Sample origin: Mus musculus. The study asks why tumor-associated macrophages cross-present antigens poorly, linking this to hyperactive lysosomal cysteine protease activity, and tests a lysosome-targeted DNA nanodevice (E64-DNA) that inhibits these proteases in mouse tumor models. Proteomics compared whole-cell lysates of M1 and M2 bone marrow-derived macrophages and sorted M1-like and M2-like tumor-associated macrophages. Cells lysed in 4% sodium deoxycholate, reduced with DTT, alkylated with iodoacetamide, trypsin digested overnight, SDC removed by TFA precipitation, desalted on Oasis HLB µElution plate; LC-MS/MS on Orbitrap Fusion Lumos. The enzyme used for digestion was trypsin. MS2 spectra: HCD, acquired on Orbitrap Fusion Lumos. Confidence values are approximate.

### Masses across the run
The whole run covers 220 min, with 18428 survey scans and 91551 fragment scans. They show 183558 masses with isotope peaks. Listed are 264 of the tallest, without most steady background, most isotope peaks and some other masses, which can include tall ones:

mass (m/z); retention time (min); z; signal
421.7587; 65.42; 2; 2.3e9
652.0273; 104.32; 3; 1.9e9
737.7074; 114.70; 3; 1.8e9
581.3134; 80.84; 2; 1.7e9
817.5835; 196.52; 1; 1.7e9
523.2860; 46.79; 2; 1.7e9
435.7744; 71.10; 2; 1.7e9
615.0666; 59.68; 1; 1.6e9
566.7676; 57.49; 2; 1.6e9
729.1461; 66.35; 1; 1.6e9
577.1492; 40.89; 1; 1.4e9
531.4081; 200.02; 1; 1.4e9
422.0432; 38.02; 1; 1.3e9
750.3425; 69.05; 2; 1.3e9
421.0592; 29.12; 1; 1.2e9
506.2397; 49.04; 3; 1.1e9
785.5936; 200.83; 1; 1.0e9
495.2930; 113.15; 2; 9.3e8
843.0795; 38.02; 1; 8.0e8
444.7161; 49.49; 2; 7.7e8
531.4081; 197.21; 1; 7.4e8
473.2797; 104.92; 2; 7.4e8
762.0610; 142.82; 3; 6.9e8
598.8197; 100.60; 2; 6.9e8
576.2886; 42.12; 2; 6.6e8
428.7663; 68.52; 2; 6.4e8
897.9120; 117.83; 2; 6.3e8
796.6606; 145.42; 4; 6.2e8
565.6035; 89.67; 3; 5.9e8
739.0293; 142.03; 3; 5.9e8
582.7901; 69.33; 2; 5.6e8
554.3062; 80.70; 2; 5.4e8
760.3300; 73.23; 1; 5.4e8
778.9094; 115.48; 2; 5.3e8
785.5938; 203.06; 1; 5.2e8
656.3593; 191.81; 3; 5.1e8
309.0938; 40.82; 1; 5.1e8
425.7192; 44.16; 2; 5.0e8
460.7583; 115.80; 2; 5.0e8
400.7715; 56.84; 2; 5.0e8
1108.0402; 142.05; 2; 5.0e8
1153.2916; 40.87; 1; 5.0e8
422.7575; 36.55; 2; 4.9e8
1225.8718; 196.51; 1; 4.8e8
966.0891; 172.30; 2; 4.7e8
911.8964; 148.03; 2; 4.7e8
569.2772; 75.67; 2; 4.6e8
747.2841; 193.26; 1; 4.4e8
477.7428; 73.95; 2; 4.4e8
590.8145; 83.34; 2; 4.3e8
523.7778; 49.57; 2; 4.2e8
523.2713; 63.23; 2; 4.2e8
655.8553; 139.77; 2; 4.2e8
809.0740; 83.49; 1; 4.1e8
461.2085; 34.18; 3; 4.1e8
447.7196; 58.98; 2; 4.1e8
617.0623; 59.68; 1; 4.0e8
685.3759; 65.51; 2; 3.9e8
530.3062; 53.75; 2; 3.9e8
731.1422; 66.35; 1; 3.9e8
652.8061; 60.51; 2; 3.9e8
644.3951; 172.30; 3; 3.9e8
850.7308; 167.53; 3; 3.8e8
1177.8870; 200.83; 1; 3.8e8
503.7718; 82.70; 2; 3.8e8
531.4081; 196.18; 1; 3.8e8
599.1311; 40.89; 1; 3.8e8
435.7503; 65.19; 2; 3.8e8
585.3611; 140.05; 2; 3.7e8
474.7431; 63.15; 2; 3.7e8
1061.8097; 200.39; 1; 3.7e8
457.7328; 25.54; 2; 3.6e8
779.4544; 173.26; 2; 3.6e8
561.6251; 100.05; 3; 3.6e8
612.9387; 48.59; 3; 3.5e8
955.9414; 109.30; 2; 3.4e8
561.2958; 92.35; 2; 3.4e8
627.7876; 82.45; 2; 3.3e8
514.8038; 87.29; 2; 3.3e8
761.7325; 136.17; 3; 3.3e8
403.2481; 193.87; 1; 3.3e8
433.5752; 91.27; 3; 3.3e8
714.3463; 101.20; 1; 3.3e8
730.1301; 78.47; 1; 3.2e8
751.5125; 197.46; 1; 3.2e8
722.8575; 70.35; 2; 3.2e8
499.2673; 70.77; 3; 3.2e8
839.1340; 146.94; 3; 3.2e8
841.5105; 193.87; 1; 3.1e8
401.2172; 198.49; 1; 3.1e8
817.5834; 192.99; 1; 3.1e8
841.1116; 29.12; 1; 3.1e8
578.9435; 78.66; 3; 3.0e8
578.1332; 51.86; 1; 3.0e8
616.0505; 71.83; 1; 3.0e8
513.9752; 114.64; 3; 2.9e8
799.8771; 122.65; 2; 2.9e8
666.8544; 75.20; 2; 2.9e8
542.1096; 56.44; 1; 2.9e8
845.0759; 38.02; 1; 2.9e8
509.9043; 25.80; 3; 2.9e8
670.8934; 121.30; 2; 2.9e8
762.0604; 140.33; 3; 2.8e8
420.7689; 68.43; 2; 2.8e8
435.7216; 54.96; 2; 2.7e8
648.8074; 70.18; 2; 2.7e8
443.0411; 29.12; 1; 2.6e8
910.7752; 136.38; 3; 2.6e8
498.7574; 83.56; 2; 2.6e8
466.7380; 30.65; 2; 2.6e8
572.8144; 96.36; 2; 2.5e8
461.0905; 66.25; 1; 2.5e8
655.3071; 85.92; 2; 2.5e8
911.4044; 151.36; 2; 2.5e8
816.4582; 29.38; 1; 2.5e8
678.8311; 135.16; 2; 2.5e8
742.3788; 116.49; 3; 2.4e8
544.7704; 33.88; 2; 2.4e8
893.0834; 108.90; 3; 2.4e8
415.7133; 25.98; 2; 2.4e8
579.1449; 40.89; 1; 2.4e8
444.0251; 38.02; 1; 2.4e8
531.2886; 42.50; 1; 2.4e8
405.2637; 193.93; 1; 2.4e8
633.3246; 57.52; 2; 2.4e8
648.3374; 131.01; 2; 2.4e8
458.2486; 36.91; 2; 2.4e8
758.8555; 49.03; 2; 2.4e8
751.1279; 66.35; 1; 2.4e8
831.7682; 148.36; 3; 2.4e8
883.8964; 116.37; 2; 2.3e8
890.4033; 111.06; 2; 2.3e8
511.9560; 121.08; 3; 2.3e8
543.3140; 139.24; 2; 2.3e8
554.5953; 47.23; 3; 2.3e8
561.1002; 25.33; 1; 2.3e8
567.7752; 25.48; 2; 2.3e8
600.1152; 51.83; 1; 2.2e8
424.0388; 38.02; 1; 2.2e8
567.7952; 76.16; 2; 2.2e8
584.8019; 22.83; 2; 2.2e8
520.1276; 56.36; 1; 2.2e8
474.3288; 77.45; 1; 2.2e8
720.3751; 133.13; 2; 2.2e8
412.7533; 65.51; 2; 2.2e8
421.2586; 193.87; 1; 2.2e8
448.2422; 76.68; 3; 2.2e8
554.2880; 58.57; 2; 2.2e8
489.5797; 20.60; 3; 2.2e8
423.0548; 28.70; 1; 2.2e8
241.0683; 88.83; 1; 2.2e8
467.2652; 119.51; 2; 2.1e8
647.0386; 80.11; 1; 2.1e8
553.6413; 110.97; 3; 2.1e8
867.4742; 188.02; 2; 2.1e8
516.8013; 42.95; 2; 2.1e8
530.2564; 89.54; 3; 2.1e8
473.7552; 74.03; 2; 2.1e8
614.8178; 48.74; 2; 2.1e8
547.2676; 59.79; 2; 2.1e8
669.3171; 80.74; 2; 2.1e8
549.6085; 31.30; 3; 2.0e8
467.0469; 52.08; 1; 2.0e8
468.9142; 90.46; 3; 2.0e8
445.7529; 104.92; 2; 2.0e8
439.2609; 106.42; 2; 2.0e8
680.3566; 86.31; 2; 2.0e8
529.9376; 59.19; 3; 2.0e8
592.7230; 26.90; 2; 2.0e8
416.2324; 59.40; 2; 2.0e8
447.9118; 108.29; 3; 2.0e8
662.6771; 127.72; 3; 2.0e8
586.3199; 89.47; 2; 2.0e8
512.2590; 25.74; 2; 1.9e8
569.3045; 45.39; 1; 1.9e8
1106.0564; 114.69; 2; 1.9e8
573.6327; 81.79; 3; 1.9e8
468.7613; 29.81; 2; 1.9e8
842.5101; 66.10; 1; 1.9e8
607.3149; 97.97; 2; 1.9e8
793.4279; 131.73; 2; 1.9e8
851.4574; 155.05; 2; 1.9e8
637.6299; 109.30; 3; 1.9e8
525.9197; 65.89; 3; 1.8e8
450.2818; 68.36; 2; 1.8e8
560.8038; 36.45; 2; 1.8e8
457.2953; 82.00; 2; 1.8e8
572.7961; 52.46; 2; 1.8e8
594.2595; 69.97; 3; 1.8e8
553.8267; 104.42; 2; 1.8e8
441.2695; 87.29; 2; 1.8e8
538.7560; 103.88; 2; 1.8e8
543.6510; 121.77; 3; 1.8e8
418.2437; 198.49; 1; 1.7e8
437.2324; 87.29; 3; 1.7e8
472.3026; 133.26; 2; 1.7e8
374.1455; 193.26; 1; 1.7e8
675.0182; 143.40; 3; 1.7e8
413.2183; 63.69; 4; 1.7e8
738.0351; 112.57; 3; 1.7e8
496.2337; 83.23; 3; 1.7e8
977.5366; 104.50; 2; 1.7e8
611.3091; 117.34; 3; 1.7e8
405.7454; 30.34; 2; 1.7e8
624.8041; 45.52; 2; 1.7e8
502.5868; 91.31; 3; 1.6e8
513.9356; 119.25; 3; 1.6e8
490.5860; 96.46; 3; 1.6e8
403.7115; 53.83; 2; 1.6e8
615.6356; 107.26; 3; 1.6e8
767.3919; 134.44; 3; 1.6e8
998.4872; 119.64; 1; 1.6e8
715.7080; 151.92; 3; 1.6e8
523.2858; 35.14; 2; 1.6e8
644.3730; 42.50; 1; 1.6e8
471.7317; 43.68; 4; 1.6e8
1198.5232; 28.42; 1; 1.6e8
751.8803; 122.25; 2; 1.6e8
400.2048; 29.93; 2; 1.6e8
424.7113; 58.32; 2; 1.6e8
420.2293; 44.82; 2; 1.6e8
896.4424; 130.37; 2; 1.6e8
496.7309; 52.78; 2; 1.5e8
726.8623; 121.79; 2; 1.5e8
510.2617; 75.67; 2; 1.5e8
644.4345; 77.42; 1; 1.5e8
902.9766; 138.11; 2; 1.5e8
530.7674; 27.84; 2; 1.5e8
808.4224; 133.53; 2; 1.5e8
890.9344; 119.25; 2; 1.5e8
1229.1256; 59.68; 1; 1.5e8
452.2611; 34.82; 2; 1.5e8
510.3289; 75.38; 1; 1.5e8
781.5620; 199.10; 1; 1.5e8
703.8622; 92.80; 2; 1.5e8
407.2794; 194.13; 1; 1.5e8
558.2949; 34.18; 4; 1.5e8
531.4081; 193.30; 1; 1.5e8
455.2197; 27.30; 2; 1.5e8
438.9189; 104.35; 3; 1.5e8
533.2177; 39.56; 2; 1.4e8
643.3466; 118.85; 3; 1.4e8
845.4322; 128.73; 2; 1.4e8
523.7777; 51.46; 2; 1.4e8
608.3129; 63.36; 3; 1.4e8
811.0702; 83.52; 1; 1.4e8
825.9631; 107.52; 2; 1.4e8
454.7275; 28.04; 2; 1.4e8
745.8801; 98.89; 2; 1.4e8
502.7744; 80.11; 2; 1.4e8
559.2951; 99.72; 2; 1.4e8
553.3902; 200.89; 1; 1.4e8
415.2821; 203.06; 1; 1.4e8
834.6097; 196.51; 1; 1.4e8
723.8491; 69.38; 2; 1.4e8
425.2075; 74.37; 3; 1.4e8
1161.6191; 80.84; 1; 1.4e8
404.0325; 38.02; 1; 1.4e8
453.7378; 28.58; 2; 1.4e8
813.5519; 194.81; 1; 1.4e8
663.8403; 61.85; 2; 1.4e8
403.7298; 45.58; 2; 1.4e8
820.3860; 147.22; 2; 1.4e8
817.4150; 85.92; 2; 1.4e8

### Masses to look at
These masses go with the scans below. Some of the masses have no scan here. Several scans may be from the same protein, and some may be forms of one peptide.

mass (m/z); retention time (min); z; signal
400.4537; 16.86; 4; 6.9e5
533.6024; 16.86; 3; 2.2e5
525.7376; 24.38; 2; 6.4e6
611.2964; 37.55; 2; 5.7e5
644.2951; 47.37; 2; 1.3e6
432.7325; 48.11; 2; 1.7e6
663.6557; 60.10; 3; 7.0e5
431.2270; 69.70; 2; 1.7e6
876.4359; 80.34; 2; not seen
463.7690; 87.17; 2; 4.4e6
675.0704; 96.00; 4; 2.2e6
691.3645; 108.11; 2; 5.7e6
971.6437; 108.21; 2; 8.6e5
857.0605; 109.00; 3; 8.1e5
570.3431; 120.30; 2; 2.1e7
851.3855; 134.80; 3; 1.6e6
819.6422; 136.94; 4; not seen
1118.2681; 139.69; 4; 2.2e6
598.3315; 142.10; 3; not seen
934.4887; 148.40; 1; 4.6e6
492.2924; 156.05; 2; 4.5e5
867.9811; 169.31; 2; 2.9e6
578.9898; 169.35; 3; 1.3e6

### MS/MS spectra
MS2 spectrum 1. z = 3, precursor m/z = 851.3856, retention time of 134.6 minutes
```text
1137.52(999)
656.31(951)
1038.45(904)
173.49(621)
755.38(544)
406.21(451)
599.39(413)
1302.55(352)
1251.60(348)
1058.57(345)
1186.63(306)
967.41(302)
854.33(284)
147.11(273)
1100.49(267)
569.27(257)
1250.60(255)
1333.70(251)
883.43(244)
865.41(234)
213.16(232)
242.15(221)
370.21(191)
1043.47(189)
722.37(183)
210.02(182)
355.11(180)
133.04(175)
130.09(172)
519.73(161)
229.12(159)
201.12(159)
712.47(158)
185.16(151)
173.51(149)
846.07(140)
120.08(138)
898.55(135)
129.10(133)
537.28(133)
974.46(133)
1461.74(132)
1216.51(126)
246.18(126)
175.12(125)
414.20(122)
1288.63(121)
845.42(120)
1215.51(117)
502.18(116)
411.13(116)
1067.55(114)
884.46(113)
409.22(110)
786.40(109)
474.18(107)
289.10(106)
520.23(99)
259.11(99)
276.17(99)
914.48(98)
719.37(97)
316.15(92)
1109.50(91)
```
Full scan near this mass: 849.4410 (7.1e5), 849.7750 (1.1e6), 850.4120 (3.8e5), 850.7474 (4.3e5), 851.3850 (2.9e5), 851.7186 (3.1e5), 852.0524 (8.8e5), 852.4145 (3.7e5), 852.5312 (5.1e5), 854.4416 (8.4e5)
Candidates:
* C(+39.99)PGGFSQHLAVISDGC(+57.02)QVSYC(+57.02)VK	medium, 70%
Protein: Macrophage-expressed gene 1 protein (Mpeg1, A1L314), if the peptide is right
What each peak is: 120.08 -> immonium F, 129.10 -> y1-H2O, 130.09 -> y1-NH3, 133.04 -> immonium C(cam), 147.11 -> y1, 185.16 -> internal-VI-CO, 201.12 -> internal-IS, 213.16 -> internal-VI, 246.18 -> y2, 289.10 -> internal-C(+57.02)Q, 316.15 -> internal-ISD, 355.11 -> b4, 406.21 -> y3, 411.13 -> internal-SYC(+57.02), 474.18 -> a5, 502.18 -> b5, 519.73 -> b10^2, 569.27 -> y4, 656.31 -> y5, 755.38 -> y6, 854.33 -> b8, 883.43 -> y7, 967.41 -> b9, 1038.45 -> b10, 1043.47 -> y8, 1100.49 -> y9, 1137.52 -> b11, 1215.51 -> y10, 1216.51 -> y10 iso1, 1250.60 -> b12, 1251.60 -> b12 iso1, 1302.55 -> y11

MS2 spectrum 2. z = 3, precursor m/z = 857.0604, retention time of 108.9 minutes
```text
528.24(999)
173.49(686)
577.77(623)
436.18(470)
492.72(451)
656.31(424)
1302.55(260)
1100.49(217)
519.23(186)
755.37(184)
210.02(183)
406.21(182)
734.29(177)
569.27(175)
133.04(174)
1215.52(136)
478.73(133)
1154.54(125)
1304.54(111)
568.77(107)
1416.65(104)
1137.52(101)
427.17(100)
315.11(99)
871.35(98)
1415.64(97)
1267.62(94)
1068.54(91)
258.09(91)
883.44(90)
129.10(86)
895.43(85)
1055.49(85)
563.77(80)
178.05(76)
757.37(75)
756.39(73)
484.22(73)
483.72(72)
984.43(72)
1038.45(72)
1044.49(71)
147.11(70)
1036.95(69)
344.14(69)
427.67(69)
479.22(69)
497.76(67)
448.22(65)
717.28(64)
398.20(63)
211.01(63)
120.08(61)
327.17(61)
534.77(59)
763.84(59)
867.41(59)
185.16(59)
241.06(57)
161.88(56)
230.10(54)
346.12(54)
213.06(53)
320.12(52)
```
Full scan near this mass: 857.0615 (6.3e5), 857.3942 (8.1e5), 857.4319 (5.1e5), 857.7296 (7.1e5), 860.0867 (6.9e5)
Candidates:
* C(+57.02)PGGFSQHLAVISDGC(+57.02)QVSYC(+57.02)VK	high, 99%
Protein: Macrophage-expressed gene 1 protein (Mpeg1, A1L314)
What each peak is: 120.08 -> immonium F, 129.10 -> y1-H2O, 133.04 -> a1, 147.11 -> y1, 230.10 -> a2, 258.09 -> b2, 315.11 -> b3, 346.12 -> internal-GC(+57.02)Q, 406.21 -> y3, 427.17 -> b8-H2O^2, 427.67 -> b8-NH3^2, 436.18 -> b8^2, 483.72 -> b9-H2O^2, 484.22 -> b9-H2O^2 iso1, 492.72 -> b9^2, 519.23 -> b10-H2O^2, 528.24 -> b10^2, 568.77 -> b11-H2O^2, 569.27 -> y4, 577.77 -> b11^2, 656.31 -> y5, 734.29 -> b7, 755.37 -> y6, 871.35 -> b8, 883.44 -> y7, 984.43 -> b9, 1038.45 -> b10-NH3, 1100.49 -> y9, 1137.52 -> b11-NH3, 1154.54 -> b11, 1215.52 -> y10, 1267.62 -> b12, 1302.55 -> y11, 1415.64 -> y12, 1416.65 -> y12 iso1

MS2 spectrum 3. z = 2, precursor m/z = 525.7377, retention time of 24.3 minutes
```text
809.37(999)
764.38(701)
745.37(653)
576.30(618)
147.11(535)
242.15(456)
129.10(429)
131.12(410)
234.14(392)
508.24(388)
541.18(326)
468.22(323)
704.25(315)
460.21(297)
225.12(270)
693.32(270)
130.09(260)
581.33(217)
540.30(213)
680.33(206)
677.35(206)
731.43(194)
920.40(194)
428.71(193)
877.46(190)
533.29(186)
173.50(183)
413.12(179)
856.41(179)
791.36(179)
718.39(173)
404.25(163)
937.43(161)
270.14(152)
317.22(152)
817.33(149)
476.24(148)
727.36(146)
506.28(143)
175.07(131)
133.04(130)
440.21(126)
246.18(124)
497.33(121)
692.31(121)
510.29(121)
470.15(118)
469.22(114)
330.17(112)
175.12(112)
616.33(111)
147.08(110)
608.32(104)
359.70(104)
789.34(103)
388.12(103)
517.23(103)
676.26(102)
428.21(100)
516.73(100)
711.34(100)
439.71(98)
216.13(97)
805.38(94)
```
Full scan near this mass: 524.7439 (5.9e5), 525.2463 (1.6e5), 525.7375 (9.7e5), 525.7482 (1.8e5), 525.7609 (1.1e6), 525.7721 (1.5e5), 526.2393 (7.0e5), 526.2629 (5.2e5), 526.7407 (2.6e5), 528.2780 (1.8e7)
Candidates: none found
A peptide near this m/z would explain some peaks: LQEM(+15.99)ESAVK/2 at m/z 525.76, with 147.11 -> y1, 242.15 -> b2, 246.18 -> y2, 317.22 -> y3, 404.25 -> y4, 533.29 -> y5, 680.33 -> y6, 809.37 -> y7, 937.43 -> y8

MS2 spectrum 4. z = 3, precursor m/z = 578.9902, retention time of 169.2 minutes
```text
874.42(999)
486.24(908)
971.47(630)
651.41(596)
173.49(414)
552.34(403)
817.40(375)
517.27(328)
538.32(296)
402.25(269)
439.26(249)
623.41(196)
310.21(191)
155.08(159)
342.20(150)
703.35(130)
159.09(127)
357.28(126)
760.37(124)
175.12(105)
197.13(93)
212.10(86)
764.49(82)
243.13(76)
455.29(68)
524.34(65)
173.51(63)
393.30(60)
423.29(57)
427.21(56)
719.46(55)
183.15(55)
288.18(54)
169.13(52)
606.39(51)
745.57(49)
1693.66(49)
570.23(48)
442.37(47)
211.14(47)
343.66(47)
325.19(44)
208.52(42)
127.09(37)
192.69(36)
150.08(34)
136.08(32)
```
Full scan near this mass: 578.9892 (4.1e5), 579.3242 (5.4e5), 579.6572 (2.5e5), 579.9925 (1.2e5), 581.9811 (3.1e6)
Candidates:
* LPVLEVLPGGGWDNLR	high, 99%
Protein: Macrophage-expressed gene 1 protein (Mpeg1, A1L314)
What each peak is: 127.09 -> internal-PG-CO, 155.08 -> internal-PG, 159.09 -> immonium W, 169.13 -> internal-PV-CO, 175.12 -> y1, 183.15 -> a2, 197.13 -> internal-PV, 211.14 -> b2, 212.10 -> internal-PGG, 243.13 -> internal-LE, 310.21 -> b3, 342.20 -> internal-VLE, 343.66 -> y5-NH3^2, 402.25 -> y3, 423.29 -> b4, 439.26 -> internal-PVLE, 455.29 -> internal-LEVL, 486.24 -> y9^2, 517.27 -> y4, 524.34 -> a5, 538.32 -> internal-PVLEV, 552.34 -> b5, 570.23 -> internal-PGGGWD, 623.41 -> a6, 651.41 -> b6, 703.35 -> y5, 760.37 -> y6, 764.49 -> b7, 817.40 -> y7, 874.42 -> y8, 971.47 -> y9

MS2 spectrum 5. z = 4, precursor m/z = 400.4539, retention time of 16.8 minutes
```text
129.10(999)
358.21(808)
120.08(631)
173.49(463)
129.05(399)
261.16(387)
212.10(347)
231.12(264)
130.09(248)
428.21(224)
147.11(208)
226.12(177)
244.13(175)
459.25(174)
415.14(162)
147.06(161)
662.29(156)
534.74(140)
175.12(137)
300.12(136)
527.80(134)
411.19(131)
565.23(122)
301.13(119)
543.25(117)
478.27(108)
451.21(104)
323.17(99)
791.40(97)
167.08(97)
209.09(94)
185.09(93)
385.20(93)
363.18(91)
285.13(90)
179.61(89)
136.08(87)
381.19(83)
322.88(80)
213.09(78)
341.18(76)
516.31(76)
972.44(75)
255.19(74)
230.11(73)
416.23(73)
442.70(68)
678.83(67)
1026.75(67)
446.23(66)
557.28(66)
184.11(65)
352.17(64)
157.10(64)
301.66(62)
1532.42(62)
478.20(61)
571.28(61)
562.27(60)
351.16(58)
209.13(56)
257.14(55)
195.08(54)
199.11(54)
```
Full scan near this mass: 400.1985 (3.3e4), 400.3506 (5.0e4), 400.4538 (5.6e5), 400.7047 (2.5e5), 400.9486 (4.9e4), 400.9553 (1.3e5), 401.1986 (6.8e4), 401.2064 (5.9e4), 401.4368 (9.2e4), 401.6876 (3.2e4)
Candidates:
* KPSDDKHFGQTPNK	high, 99%
Protein: Regulation of nuclear pre-mRNA domain-containing protein 2 (Rprd2, Q6NXI6)
What each peak is: 120.08 -> immonium F, 129.10 -> y1-H2O, 130.09 -> y1-NH3, 147.11 -> y1, 157.10 -> b3^2, 179.61 -> y3^2, 209.13 -> b2-NH3, 244.13 -> y2-NH3, 261.16 -> y2, 300.12 -> internal-PSD, 341.18 -> y3-NH3, 358.21 -> y3, 381.19 -> internal-DKH, 411.19 -> b4-NH3, 415.14 -> internal-PSDD, 428.21 -> b4, 459.25 -> y4, 543.25 -> b5, 791.40 -> y7

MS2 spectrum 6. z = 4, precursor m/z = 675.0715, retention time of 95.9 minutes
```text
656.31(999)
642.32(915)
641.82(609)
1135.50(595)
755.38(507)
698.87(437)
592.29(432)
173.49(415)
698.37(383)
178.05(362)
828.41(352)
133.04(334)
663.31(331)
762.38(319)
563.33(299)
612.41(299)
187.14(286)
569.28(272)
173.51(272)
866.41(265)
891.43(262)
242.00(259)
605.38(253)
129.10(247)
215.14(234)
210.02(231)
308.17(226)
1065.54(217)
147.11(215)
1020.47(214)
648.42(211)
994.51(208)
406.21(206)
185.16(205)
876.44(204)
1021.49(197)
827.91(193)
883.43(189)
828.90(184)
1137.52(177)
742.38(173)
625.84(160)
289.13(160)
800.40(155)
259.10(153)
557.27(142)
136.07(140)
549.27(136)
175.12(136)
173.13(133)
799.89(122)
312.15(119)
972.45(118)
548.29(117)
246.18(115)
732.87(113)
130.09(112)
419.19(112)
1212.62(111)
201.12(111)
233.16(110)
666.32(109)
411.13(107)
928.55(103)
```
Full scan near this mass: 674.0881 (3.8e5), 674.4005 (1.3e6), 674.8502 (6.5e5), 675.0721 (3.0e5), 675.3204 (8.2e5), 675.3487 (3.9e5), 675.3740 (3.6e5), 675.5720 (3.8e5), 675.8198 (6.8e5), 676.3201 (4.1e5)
Against scan 2, the neutral mass is about 128.10 Da heavier. Shared peaks include scan 2's y1, y3, y4, y5, y6 and y7. Shifted by that mass, divided by the ion's charge: scan 2's b10^2 to 592.29 (b11^2 here), b11^2 to 641.82 (b12^2 here).
Candidates:
* KC(+57.02)PGGFSQHLAVISDGC(+57.02)QVSYC(+57.02)VK	high, 99%
Protein: Macrophage-expressed gene 1 protein (Mpeg1, A1L314)
What each peak is: 129.10 -> y1-H2O, 130.09 -> y1-NH3, 133.04 -> immonium C(cam), 136.07 -> immonium Y, 147.11 -> y1, 246.18 -> y2, 289.13 -> b2, 406.21 -> y3, 411.13 -> internal-SYC(+57.02), 569.28 -> y4, 592.29 -> b11^2, 641.82 -> b12^2, 642.32 -> b12^2 iso1, 656.31 -> y5, 698.37 -> b13^2, 698.87 -> b13^2 iso1, 732.87 -> b14-H2O^2, 755.38 -> y6, 827.91 -> b16^2, 828.41 -> b16^2 iso1, 866.41 -> y7-NH3, 883.43 -> y7, 1021.49 -> b19^2, 1137.52 -> b21-H2O^2

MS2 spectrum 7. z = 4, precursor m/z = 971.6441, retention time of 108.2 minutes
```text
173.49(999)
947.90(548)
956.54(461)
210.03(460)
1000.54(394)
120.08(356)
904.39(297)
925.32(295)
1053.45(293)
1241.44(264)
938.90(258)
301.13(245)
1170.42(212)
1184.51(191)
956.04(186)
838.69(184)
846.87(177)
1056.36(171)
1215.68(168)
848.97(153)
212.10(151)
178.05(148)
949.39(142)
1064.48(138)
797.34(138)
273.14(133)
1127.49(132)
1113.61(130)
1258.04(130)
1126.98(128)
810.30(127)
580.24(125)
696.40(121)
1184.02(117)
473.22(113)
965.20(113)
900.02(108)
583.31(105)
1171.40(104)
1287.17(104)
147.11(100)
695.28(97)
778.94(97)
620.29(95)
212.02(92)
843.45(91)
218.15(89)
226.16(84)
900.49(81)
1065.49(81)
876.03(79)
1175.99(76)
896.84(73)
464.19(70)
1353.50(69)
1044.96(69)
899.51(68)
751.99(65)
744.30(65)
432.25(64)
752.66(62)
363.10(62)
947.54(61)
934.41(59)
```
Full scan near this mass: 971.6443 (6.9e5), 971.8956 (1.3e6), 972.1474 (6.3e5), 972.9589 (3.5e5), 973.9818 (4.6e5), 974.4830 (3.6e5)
Candidates:
* HYYTFNTHPGC(+57.02)TNVDSPNFNFQANMDDDSC(+57.02)DAK as its M+1 isotope	fairly high, 95%
Protein: Macrophage-expressed gene 1 protein (Mpeg1, A1L314)
What each peak is: 120.08 -> immonium F, 147.11 -> y1, 212.10 -> internal-PN, 218.15 -> y2, 273.14 -> a2, 301.13 -> b2, 363.10 -> internal-DSC(+57.02), 464.19 -> b3, 473.22 -> internal-PNFN, 580.24 -> y5, 620.29 -> internal-PNFNF, 695.28 -> y6, 797.34 -> b13^2, 810.30 -> y7, 838.69 -> b21^3, 846.87 -> b14^2, 904.39 -> b15^2, 925.32 -> y8, 938.90 -> b16-H2O^2, 947.90 -> b16^2, 1053.45 -> b18^2, 1056.36 -> y9, 1064.48 -> b8, 1126.98 -> b19^2, 1170.42 -> y10, 1241.44 -> y11

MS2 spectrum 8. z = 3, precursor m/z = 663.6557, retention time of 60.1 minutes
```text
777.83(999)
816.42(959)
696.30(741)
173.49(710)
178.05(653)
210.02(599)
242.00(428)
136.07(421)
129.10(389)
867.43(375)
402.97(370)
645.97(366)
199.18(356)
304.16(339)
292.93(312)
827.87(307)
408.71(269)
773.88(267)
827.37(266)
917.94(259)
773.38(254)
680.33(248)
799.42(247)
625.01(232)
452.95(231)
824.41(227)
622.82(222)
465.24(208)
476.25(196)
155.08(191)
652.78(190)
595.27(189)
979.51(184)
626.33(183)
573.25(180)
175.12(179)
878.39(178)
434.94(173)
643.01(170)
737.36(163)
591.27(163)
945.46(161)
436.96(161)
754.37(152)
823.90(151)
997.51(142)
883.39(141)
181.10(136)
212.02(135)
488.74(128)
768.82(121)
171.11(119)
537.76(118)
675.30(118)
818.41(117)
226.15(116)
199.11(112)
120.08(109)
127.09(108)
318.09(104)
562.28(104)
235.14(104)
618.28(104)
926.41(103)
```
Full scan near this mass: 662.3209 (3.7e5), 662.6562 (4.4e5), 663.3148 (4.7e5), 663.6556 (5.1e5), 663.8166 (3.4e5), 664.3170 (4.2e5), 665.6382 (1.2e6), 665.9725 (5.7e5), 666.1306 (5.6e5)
Candidates:
* GPTSTSVDSIDGTPVRDER	high, 99%
Protein: Regulation of nuclear pre-mRNA domain-containing protein 2 (Rprd2, Q6NXI6)
What each peak is: 127.09 -> a2, 155.08 -> b2, 175.12 -> y1, 304.16 -> y2, 465.24 -> y8^2, 622.82 -> y11^2, 680.33 -> y12^2, 773.38 -> y14^2, 773.88 -> y14^2 iso1, 823.90 -> y15^2, 824.41 -> y15^2 iso1, 917.94 -> y17^2
Probably co-isolated: LLKEGEEPTVYSDDEEPKDETAR/4 at m/z 663.31, with 476.25 -> y4, 591.27 -> y5, 799.42 -> b7, 816.42 -> y7, 945.46 -> y8

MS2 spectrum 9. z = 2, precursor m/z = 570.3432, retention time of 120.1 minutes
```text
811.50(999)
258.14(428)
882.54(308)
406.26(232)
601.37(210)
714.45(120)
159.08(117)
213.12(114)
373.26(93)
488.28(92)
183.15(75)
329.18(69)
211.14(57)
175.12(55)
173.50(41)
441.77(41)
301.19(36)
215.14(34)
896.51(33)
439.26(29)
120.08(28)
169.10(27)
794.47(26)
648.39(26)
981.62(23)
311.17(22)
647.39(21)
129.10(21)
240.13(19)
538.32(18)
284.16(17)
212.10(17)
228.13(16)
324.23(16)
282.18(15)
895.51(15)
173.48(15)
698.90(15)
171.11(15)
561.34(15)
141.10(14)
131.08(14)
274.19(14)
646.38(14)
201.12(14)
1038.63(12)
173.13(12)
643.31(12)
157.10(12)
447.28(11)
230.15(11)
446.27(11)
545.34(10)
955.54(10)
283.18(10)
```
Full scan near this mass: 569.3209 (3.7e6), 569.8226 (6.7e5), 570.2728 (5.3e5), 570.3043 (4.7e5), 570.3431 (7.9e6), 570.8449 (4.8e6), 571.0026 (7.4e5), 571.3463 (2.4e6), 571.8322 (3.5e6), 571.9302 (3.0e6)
Candidates:
* TGVAPIIDVVR	high, 99%
Protein: Large ribosomal subunit protein uL15 (Rpl27a, P14115)
What each peak is: 129.10 -> internal-GV-CO, 131.08 -> a2, 141.10 -> internal-AP-CO, 157.10 -> internal-GV, 159.08 -> b2, 169.10 -> internal-AP, 171.11 -> internal-VA, 175.12 -> y1, 183.15 -> internal-PI-CO, 211.14 -> internal-PI, 228.13 -> internal-GVA, 230.15 -> a3, 240.13 -> b3-H2O, 258.14 -> b3, 274.19 -> y2, 282.18 -> internal-API, 301.19 -> y5^2, 311.17 -> b4-H2O, 324.23 -> internal-PII, 329.18 -> b4, 373.26 -> y3, 406.26 -> y7^2, 439.26 -> internal-PIID, 441.77 -> y8^2, 488.28 -> y4, 538.32 -> internal-PIIDV, 561.34 -> precursor-H2O^2, 601.37 -> y5, 714.45 -> y6, 794.47 -> y7-NH3, 811.50 -> y7, 882.54 -> y8, 981.62 -> y9, 1038.63 -> y10

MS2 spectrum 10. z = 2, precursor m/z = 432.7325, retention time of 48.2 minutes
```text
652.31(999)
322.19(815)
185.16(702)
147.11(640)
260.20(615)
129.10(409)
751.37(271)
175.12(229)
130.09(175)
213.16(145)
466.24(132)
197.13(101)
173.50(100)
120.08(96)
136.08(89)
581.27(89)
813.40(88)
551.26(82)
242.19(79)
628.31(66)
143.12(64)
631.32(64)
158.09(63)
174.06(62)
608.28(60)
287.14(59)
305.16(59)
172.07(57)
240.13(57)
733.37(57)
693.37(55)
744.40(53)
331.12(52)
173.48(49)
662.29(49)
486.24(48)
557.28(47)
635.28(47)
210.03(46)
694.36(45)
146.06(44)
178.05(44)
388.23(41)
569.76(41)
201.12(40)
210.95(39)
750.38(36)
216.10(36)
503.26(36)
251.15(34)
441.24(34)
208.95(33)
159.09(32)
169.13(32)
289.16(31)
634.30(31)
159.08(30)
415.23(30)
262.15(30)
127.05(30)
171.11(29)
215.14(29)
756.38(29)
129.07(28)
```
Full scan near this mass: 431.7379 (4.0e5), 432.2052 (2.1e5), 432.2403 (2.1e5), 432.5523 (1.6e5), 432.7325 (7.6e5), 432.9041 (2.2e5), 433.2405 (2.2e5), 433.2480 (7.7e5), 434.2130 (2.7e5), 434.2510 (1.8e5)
Candidates:
* IVTNDFR	high, 99%
Protein: Lysosomal Pro-X carboxypeptidase (Prcp, Q7TMR0)
What each peak is: 120.08 -> immonium F, 158.09 -> y1-NH3, 175.12 -> y1, 185.16 -> a2, 201.12 -> internal-VT, 213.16 -> b2, 216.10 -> internal-TN, 305.16 -> y2-NH3, 322.19 -> y2, 331.12 -> internal-TND, 551.26 -> y4, 634.30 -> y5-H2O, 635.28 -> y5-NH3, 652.31 -> y5, 733.37 -> y6-H2O, 751.37 -> y6
Probably co-isolated: QLTAHLQDVNR/3 at m/z 432.23, with 289.16 -> y2, 388.23 -> y3, 503.26 -> y4, 631.32 -> y5, 744.40 -> y6

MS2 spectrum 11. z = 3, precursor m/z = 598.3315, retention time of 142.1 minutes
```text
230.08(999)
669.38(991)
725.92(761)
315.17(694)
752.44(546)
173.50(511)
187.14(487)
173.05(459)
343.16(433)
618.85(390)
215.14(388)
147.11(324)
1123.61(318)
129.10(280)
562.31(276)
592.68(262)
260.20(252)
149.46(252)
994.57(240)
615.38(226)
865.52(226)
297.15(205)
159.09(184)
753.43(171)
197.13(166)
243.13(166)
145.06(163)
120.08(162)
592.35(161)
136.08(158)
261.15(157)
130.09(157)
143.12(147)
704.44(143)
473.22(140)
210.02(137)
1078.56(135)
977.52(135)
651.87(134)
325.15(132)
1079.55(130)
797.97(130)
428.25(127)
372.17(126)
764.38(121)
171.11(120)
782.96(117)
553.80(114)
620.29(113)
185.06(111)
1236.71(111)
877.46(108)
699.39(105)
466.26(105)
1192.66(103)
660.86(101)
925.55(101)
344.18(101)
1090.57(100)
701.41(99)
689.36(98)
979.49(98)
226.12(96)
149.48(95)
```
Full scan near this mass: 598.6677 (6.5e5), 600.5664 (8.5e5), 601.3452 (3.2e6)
Candidates:
* N(+0.98)GGLITLEELHQQVLK	high, 98%
Protein: Vacuolar-sorting protein SNF8 (Snf8, Q9CZ28)
What each peak is: 129.10 -> y1-H2O, 130.09 -> y1-NH3, 143.12 -> internal-GL-CO, 145.06 -> a2, 147.11 -> y1, 171.11 -> internal-GL, 173.05 -> b2, 187.14 -> internal-IT-CO, 197.13 -> internal-IT-H2O, 215.14 -> internal-IT, 230.08 -> b3, 243.13 -> internal-LE, 260.20 -> y2, 315.17 -> a4, 325.15 -> b4-H2O, 343.16 -> b4, 372.17 -> internal-LEE, 473.22 -> internal-TLEE, 553.80 -> y9-NH3^2, 562.31 -> y9^2, 615.38 -> y5, 618.85 -> y10^2, 660.86 -> y11-NH3^2, 669.38 -> y11^2, 725.92 -> y12^2, 752.44 -> y6, 865.52 -> y7, 994.57 -> y8, 1123.61 -> y9

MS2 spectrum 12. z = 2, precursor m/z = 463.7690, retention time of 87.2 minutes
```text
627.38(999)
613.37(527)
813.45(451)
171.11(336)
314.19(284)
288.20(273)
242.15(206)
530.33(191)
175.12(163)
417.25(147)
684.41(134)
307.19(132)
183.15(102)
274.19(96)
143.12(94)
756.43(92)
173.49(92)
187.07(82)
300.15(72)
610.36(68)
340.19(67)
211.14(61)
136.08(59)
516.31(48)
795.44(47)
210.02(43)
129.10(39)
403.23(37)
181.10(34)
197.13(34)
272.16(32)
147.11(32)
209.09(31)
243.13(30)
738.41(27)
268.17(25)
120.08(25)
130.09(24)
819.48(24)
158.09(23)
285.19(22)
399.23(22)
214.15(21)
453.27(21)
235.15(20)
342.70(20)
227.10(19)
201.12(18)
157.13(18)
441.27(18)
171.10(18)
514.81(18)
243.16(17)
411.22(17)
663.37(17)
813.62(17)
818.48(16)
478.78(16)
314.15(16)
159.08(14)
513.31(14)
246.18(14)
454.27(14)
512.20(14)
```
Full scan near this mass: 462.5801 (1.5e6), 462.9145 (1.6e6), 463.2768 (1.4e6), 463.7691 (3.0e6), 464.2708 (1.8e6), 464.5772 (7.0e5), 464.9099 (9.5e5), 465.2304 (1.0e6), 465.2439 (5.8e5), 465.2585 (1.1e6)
Candidates:
* LGEPLELR	high, 99%
Protein: Macrophage-expressed gene 1 protein (Mpeg1, A1L314)
What each peak is: 143.12 -> a2, 158.09 -> y1-NH3, 159.08 -> internal-GE-CO, 171.11 -> b2, 175.12 -> y1, 183.15 -> internal-PL-CO, 187.07 -> internal-GE, 209.09 -> internal-EP-H2O, 211.14 -> internal-PL, 227.10 -> internal-EP, 243.13 -> internal-LE, 272.16 -> a3, 288.20 -> y2, 300.15 -> b3, 314.19 -> y5^2, 340.19 -> internal-EPL, 399.23 -> y3-H2O, 417.25 -> y3, 453.27 -> internal-PLEL, 530.33 -> y4, 610.36 -> y5-NH3, 627.38 -> y5, 738.41 -> y6-H2O, 756.43 -> y6, 795.44 -> y7-H2O, 813.45 -> y7

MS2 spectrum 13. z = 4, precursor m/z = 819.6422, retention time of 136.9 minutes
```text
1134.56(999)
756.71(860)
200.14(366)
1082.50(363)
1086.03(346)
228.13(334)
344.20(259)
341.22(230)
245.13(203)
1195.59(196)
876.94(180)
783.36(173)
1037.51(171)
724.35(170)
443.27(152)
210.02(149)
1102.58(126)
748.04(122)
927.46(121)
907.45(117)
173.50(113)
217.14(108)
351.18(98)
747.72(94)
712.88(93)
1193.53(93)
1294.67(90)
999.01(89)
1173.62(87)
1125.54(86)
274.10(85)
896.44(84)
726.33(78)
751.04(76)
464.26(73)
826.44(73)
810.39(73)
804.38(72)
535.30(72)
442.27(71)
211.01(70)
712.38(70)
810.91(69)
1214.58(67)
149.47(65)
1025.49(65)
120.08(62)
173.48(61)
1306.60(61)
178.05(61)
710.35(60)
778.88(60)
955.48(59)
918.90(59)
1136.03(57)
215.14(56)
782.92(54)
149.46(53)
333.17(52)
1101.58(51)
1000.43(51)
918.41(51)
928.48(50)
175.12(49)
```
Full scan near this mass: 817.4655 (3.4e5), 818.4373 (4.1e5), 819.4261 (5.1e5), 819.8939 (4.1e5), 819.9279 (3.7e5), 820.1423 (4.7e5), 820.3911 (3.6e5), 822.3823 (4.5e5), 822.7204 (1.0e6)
Candidates:
* NLLTGDFSC(+57.02)PPGYTPVHLLSQTHEEGYSR	high, 99%
Protein: a variant or close relative of Macrophage-expressed gene 1 protein (Mpeg1, A1L314)
What each peak is: 120.08 -> immonium F, 175.12 -> y1, 200.14 -> a2, 215.14 -> internal-LT, 228.13 -> b2, 274.10 -> internal-TGD, 341.22 -> b3, 442.27 -> b4, 710.35 -> y12^2, 724.35 -> y19^3, 756.71 -> y20^3, 778.88 -> y13^2, 876.94 -> y15^2, 927.46 -> y16^2, 1037.51 -> y18^2, 1086.03 -> y19^2, 1125.54 -> y20-H2O^2, 1134.56 -> y20^2, 1193.53 -> y10, 1214.58 -> y21^2, 1306.60 -> y11
Probably co-isolated: NVHLAPGWLMQLEK/2 at m/z 818.44, with 351.18 -> b3, 464.26 -> b4, 535.30 -> b5, 1101.58 -> y9

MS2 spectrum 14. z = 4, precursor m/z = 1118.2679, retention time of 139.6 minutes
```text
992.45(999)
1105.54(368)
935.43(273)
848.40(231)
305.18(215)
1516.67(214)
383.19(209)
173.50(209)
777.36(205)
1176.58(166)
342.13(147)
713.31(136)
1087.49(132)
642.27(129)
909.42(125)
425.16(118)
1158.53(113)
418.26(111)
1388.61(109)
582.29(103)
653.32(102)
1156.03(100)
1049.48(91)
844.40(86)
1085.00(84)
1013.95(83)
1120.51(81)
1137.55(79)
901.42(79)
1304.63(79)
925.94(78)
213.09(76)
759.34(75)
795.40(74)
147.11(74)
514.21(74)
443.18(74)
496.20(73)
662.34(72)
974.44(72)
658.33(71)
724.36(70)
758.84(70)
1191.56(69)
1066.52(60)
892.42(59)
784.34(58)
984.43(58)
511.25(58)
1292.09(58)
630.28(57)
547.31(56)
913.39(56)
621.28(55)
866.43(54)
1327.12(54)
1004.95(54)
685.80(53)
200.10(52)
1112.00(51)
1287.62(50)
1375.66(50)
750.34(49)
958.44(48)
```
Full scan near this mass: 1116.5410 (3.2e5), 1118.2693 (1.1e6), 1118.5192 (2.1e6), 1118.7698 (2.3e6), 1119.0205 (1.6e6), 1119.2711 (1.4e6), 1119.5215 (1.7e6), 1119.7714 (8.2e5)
Candidates:
* QESVSSQHGFAQPLDFMRVPFSSSM(+15.99)QNSFQAQHIDQNDK as its M+1 isotope	very low, 20%
* QESVSSQHGFAQPLDFM(+15.99)RVPFSSSMQNSFQAQHIDQNDK as its M+1 isotope	very low, 20%
The doubt is over which residue is modified.
Protein: Coiled-coil domain containing 168 (Ccdc168, A0A571BEV2), if the peptide is right
What each peak is (top candidate): 147.11 -> y1, 514.21 -> b5-NH3, 1087.49 -> b10, 1158.53 -> b11, 1375.66 -> y36^3

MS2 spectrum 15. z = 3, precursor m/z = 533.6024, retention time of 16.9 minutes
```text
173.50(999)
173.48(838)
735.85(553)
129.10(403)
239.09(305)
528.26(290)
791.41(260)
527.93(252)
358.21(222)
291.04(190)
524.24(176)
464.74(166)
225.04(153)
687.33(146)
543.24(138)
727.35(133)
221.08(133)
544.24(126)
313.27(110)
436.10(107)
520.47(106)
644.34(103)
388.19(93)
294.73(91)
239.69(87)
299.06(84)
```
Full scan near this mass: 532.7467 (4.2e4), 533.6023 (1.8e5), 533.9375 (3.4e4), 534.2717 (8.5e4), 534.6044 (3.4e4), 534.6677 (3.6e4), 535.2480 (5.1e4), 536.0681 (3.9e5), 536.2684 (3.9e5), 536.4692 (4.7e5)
The same neutral mass as scan 5, in a different charge state and at about the same time. Recurring here: scan 5's b5, y3 and y7.
Candidates:
* KPSDDKHFGQTPNK	high, 99%
Protein: Regulation of nuclear pre-mRNA domain-containing protein 2 (Rprd2, Q6NXI6)
What each peak is: 129.10 -> y1-H2O, 358.21 -> y3, 464.74 -> y8^2, 527.93 -> precursor-NH3^3, 543.24 -> b5, 644.34 -> y6, 687.33 -> y12^2, 727.35 -> y13-NH3^2, 735.85 -> y13^2, 791.41 -> y7

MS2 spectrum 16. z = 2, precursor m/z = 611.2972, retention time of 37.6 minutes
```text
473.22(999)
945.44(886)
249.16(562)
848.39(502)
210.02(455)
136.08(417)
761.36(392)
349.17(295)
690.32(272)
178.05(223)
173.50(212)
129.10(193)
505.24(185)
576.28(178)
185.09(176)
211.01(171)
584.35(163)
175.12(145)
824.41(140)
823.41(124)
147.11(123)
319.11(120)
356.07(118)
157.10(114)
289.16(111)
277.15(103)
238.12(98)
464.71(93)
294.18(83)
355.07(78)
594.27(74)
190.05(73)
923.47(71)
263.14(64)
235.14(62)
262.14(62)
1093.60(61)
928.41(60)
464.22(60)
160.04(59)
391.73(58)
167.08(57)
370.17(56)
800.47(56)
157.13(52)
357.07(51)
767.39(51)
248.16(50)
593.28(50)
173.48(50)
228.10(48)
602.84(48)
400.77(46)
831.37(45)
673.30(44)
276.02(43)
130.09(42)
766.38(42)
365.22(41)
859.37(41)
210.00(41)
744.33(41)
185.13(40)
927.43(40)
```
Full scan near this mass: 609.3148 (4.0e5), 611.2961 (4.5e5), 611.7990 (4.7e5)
Candidates:
* YLPSANASENR	high, 99%
Protein: Rho-associated protein kinase 1 (Rock1, P70335)
What each peak is: 136.08 -> immonium Y, 157.10 -> internal-PS-CO, 167.08 -> internal-PS-H2O, 175.12 -> y1, 185.09 -> internal-PS, 249.16 -> a2, 277.15 -> b2, 289.16 -> y2, 370.17 -> internal-PSAN, 464.22 -> y9-H2O^2, 464.71 -> y9-NH3^2, 473.22 -> y9^2, 505.24 -> y4, 576.28 -> y5, 673.30 -> y6-NH3, 690.32 -> y6, 744.33 -> y7-NH3, 761.36 -> y7, 831.37 -> y8-NH3, 848.39 -> y8, 927.43 -> y9-H2O, 928.41 -> y9-NH3, 945.44 -> y9

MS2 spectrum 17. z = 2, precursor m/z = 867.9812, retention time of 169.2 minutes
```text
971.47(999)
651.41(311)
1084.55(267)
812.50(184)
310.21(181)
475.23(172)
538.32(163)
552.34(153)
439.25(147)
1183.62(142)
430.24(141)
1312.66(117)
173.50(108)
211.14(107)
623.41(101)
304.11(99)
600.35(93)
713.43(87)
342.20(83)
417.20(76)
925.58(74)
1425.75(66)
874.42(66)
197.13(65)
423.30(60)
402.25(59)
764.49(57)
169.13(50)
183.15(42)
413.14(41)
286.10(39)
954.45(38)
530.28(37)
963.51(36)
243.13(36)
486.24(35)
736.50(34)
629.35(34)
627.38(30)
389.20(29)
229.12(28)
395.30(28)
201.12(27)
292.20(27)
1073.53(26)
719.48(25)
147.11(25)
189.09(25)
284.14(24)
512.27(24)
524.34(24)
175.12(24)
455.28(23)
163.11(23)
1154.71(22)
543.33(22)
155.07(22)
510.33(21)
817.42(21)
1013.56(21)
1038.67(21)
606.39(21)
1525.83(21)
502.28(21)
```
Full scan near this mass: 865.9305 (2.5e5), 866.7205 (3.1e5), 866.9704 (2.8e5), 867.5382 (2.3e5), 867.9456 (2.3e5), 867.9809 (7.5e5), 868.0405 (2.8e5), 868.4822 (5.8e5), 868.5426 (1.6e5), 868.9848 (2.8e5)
Same neutral mass as scan 4, in a different charge state and at about the same time. Recurring here: that scan's b5, b6, b7, y1, y3, y8, y9 and y9^2.
Candidates:
* LPVLEVLPGGGWDNLR	high, 99%
Protein: Macrophage-expressed gene 1 protein (Mpeg1, A1L314)
What each peak is: 169.13 -> internal-PV-CO, 175.12 -> y1, 183.15 -> a2, 197.13 -> internal-PV, 201.12 -> internal-EV-CO, 211.14 -> b2, 229.12 -> internal-EV, 243.13 -> internal-LE, 292.20 -> b3-H2O, 310.21 -> b3, 342.20 -> internal-VLE, 395.30 -> a4, 402.25 -> y3, 423.30 -> b4, 439.25 -> internal-PVLE, 455.28 -> internal-LEVL, 486.24 -> y9^2, 524.34 -> a5, 538.32 -> internal-PVLEV, 552.34 -> b5, 623.41 -> a6, 651.41 -> b6, 736.50 -> a7, 764.49 -> b7, 874.42 -> y8, 954.45 -> y9-NH3, 971.47 -> y9, 1084.55 -> y10, 1183.62 -> y11, 1312.66 -> y12, 1425.75 -> y13

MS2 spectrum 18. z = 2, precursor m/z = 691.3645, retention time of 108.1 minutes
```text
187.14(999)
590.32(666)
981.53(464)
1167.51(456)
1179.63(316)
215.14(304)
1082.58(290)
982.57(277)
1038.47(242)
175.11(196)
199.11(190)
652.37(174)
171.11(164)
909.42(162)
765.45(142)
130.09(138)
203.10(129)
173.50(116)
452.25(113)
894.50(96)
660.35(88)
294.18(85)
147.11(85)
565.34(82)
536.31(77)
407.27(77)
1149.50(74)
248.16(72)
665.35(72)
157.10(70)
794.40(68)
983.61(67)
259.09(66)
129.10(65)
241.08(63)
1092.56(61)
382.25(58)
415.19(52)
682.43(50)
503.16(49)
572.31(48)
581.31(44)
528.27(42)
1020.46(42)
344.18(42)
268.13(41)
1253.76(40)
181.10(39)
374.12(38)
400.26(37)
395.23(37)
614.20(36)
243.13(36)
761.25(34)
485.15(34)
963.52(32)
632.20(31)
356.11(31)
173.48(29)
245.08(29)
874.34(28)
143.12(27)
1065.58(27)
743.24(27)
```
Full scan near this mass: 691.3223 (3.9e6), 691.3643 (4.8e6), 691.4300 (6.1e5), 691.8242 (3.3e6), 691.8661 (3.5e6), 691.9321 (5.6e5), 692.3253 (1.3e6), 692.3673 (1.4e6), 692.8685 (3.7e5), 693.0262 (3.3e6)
Candidates:
* TTPTSELSLGFTK	high, 99%
Protein: Macrophage-expressed gene 1 protein (Mpeg1, A1L314)
What each peak is: 129.10 -> y1-H2O, 130.09 -> y1-NH3, 147.11 -> y1, 175.11 -> a2, 203.10 -> b2, 248.16 -> y2, 395.23 -> y3, 415.19 -> internal-PTSE, 452.25 -> y4, 528.27 -> internal-PTSEL, 565.34 -> y5, 581.31 -> y11-H2O^2, 590.32 -> y11^2, 652.37 -> y6, 765.45 -> y7, 894.50 -> y8, 963.52 -> y9-H2O, 981.53 -> y9, 1082.58 -> y10, 1179.63 -> y11
Probably co-isolated: TLEEDEEELFK/2 at m/z 691.32, with 215.14 -> b2, 294.18 -> y2, 344.18 -> b3, 407.27 -> y3, 536.31 -> y4, 665.35 -> y5, 794.40 -> y6, 909.42 -> y7, 1038.47 -> y8, 1167.51 -> y9

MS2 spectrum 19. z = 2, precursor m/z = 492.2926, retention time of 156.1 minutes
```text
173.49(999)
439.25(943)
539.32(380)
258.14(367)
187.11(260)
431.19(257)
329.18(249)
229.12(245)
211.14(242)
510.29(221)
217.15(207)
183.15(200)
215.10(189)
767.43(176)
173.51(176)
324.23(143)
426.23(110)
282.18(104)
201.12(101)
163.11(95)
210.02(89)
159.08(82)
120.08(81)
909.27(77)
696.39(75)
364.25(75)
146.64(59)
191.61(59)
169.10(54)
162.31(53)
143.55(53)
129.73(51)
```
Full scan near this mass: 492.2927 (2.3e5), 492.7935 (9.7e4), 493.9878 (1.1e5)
Against scan 9, this peptide measures about 156.10 Da lighter. Recurring here: that scan's b2, b3 and b4. Moved by the same mass: scan 9's y3 to 217.15 (y2 here).
Candidates:
* TGVAPIIDVV	high, 99%
Protein: Large ribosomal subunit protein uL15 (Rpl27a, P14115)
What each peak is: 159.08 -> b2, 217.15 -> y2, 258.14 -> b3, 282.18 -> internal-API, 324.23 -> internal-PII, 329.18 -> b4, 426.23 -> b5, 439.25 -> internal-PIID, 539.32 -> b6, 767.43 -> b8

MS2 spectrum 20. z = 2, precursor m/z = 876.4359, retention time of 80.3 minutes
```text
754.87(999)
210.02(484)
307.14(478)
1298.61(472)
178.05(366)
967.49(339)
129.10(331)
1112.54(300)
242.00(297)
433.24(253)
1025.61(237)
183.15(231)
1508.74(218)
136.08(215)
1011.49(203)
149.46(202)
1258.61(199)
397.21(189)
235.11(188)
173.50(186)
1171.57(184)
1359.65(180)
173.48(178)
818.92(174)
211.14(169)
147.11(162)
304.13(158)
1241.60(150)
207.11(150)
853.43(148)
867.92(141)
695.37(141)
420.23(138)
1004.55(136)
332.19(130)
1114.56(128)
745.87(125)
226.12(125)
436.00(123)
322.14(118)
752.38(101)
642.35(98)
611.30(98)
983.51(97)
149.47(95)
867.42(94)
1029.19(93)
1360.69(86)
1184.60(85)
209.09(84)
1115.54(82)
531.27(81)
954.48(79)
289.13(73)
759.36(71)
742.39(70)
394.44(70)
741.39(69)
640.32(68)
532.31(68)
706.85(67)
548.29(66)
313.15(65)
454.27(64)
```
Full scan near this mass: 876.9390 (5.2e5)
Candidates:
* DKPLGETGTTGFQIC(+57.02)K	high, 99%
Protein: Macrophage-expressed gene 1 protein (Mpeg1, A1L314)
What each peak is: 129.10 -> y1-H2O, 147.11 -> y1, 183.15 -> internal-PL-CO, 211.14 -> internal-PL, 226.12 -> b2-H2O, 289.13 -> y2-H2O, 307.14 -> y2, 397.21 -> internal-PLGE, 420.23 -> y3, 454.27 -> b4, 531.27 -> y4-NH3, 548.29 -> y4, 640.32 -> b6, 695.37 -> y5, 741.39 -> b7, 745.87 -> y14-H2O^2, 752.38 -> y6, 754.87 -> y14^2, 818.92 -> y15^2, 853.43 -> y7, 867.42 -> precursor-H2O^2, 867.92 -> precursor-NH3^2, 954.48 -> y8, 1011.49 -> y9, 1112.54 -> y10, 1241.60 -> y11, 1298.61 -> y12, 1508.74 -> y14

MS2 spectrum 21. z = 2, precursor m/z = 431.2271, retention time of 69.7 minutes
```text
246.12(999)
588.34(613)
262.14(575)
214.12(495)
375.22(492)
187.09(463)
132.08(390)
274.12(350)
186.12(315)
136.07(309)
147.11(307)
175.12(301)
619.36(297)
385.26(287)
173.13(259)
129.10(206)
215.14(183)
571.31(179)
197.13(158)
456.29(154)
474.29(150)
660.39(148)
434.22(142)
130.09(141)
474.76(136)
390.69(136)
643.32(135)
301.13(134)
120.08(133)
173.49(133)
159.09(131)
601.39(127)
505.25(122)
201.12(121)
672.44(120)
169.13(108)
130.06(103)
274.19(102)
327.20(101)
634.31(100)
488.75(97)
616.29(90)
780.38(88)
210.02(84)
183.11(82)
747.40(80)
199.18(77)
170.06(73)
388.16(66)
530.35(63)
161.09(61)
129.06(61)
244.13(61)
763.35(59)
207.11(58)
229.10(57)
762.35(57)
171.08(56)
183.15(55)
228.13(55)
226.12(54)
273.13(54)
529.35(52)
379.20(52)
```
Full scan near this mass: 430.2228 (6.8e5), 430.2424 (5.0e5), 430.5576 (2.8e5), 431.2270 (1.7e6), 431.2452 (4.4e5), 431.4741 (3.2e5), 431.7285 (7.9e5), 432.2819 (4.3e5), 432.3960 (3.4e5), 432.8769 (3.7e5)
Candidates:
* SWNVIDK	high, 99%
Protein: Lysosomal Pro-X carboxypeptidase (Prcp, Q7TMR0)
What each peak is: 129.10 -> y1-H2O, 130.09 -> y1-NH3, 147.11 -> y1, 159.09 -> immonium W, 244.13 -> y2-H2O, 246.12 -> a2, 262.14 -> y2, 274.12 -> b2, 327.20 -> internal-NVI, 375.22 -> y3, 379.20 -> y6-NH3^2, 388.16 -> b3, 474.29 -> y4, 571.31 -> y5-NH3, 588.34 -> y5

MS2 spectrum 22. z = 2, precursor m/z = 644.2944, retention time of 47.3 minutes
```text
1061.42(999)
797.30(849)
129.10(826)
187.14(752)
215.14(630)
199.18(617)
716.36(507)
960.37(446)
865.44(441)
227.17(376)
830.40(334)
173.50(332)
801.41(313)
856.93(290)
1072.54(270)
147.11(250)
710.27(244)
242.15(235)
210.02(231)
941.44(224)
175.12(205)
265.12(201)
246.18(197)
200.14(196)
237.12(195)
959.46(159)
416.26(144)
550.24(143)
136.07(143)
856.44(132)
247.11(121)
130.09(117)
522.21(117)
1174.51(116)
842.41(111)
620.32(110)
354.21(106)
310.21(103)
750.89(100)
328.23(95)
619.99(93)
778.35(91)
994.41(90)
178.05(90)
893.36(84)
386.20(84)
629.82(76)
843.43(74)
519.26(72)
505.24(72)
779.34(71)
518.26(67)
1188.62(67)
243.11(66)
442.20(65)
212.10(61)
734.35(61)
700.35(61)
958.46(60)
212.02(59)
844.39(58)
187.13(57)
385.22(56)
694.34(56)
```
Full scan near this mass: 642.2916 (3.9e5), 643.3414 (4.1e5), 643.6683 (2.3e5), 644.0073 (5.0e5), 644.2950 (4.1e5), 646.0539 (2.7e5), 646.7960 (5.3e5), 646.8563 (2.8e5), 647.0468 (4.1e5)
Candidates:
* ILTYSC(+57.02)C(+57.02)SQR	high, 99%
Protein: Solute carrier family 15 member 4 (Slc15a4, Q91W98)
What each peak is: 136.07 -> immonium Y, 175.12 -> y1, 199.18 -> a2, 227.17 -> b2, 310.21 -> b3-H2O, 328.23 -> b3, 522.21 -> y8-H2O^2, 550.24 -> y4, 710.27 -> y5, 797.30 -> y6, 960.37 -> y7, 1061.42 -> y8, 1174.51 -> y9

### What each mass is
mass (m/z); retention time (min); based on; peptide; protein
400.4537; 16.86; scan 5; KPSDDKHFGQTPNK; Rprd2
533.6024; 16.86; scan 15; KPSDDKHFGQTPNK; Rprd2
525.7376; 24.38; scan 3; no label; -
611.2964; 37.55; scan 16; YLPSANASENR; Rock1
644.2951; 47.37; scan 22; ILTYSC(+57.02)C(+57.02)SQR; Slc15a4
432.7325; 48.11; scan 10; IVTNDFR; Prcp
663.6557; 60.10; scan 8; GPTSTSVDSIDGTPVRDER; Rprd2
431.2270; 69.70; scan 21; SWNVIDK; Prcp
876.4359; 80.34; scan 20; DKPLGETGTTGFQIC(+57.02)K; Mpeg1
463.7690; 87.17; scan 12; LGEPLELR; Mpeg1
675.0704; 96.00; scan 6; KC(+57.02)PGGFSQHLAVISDGC(+57.02)QVSYC(+57.02)VK; Mpeg1
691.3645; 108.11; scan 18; TTPTSELSLGFTK; Mpeg1
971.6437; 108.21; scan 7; HYYTFNTHPGC(+57.02)TNVDSPNFNFQANMDDDSC(+57.02)DAK as its M+1 isotope; Mpeg1
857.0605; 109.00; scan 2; C(+57.02)PGGFSQHLAVISDGC(+57.02)QVSYC(+57.02)VK; Mpeg1
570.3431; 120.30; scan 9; TGVAPIIDVVR; Rpl27a
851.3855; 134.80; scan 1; C(+39.99)PGGFSQHLAVISDGC(+57.02)QVSYC(+57.02)VK (uncertain); Mpeg1, if the peptide is right
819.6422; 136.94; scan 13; NLLTGDFSC(+57.02)PPGYTPVHLLSQTHEEGYSR; a variant or close relative of Mpeg1
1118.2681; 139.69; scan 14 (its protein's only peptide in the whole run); QESVSSQHGFAQPLDFMRVPFSSSM(+15.99)QNSFQAQHIDQNDK as its M+1 isotope (only a guess); Ccdc168, if the peptide is right (rests on one peptide)
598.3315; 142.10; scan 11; N(+0.98)GGLITLEELHQQVLK; Snf8
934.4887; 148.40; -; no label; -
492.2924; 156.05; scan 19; TGVAPIIDVV; Rpl27a
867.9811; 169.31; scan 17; LPVLEVLPGGGWDNLR; Mpeg1
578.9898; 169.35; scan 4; LPVLEVLPGGGWDNLR; Mpeg1

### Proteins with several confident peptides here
- Scans 2, 4, 6, 7, 12, 13, 17, 18 and 20: 8 peptides of Macrophage-expressed gene 1 protein (Mpeg1, A1L314) or of its close relatives. Scan 1 may belong here too.
- Scans 5, 8 and 15: 2 peptides of Regulation of nuclear pre-mRNA domain-containing protein 2 (Rprd2, Q6NXI6). These scans cover residues 730-748 and 1038-1051 of its 1469 residues.
- Scans 9 and 19: 2 peptides of Large ribosomal subunit protein uL15 (Rpl27a, P14115). These scans cover residues 95-105 of its 148 residues.
- Scans 10 and 21: 2 peptides of Lysosomal Pro-X carboxypeptidase (Prcp, Q7TMR0). These scans cover residues 219-225 and 238-244 of its 491 residues.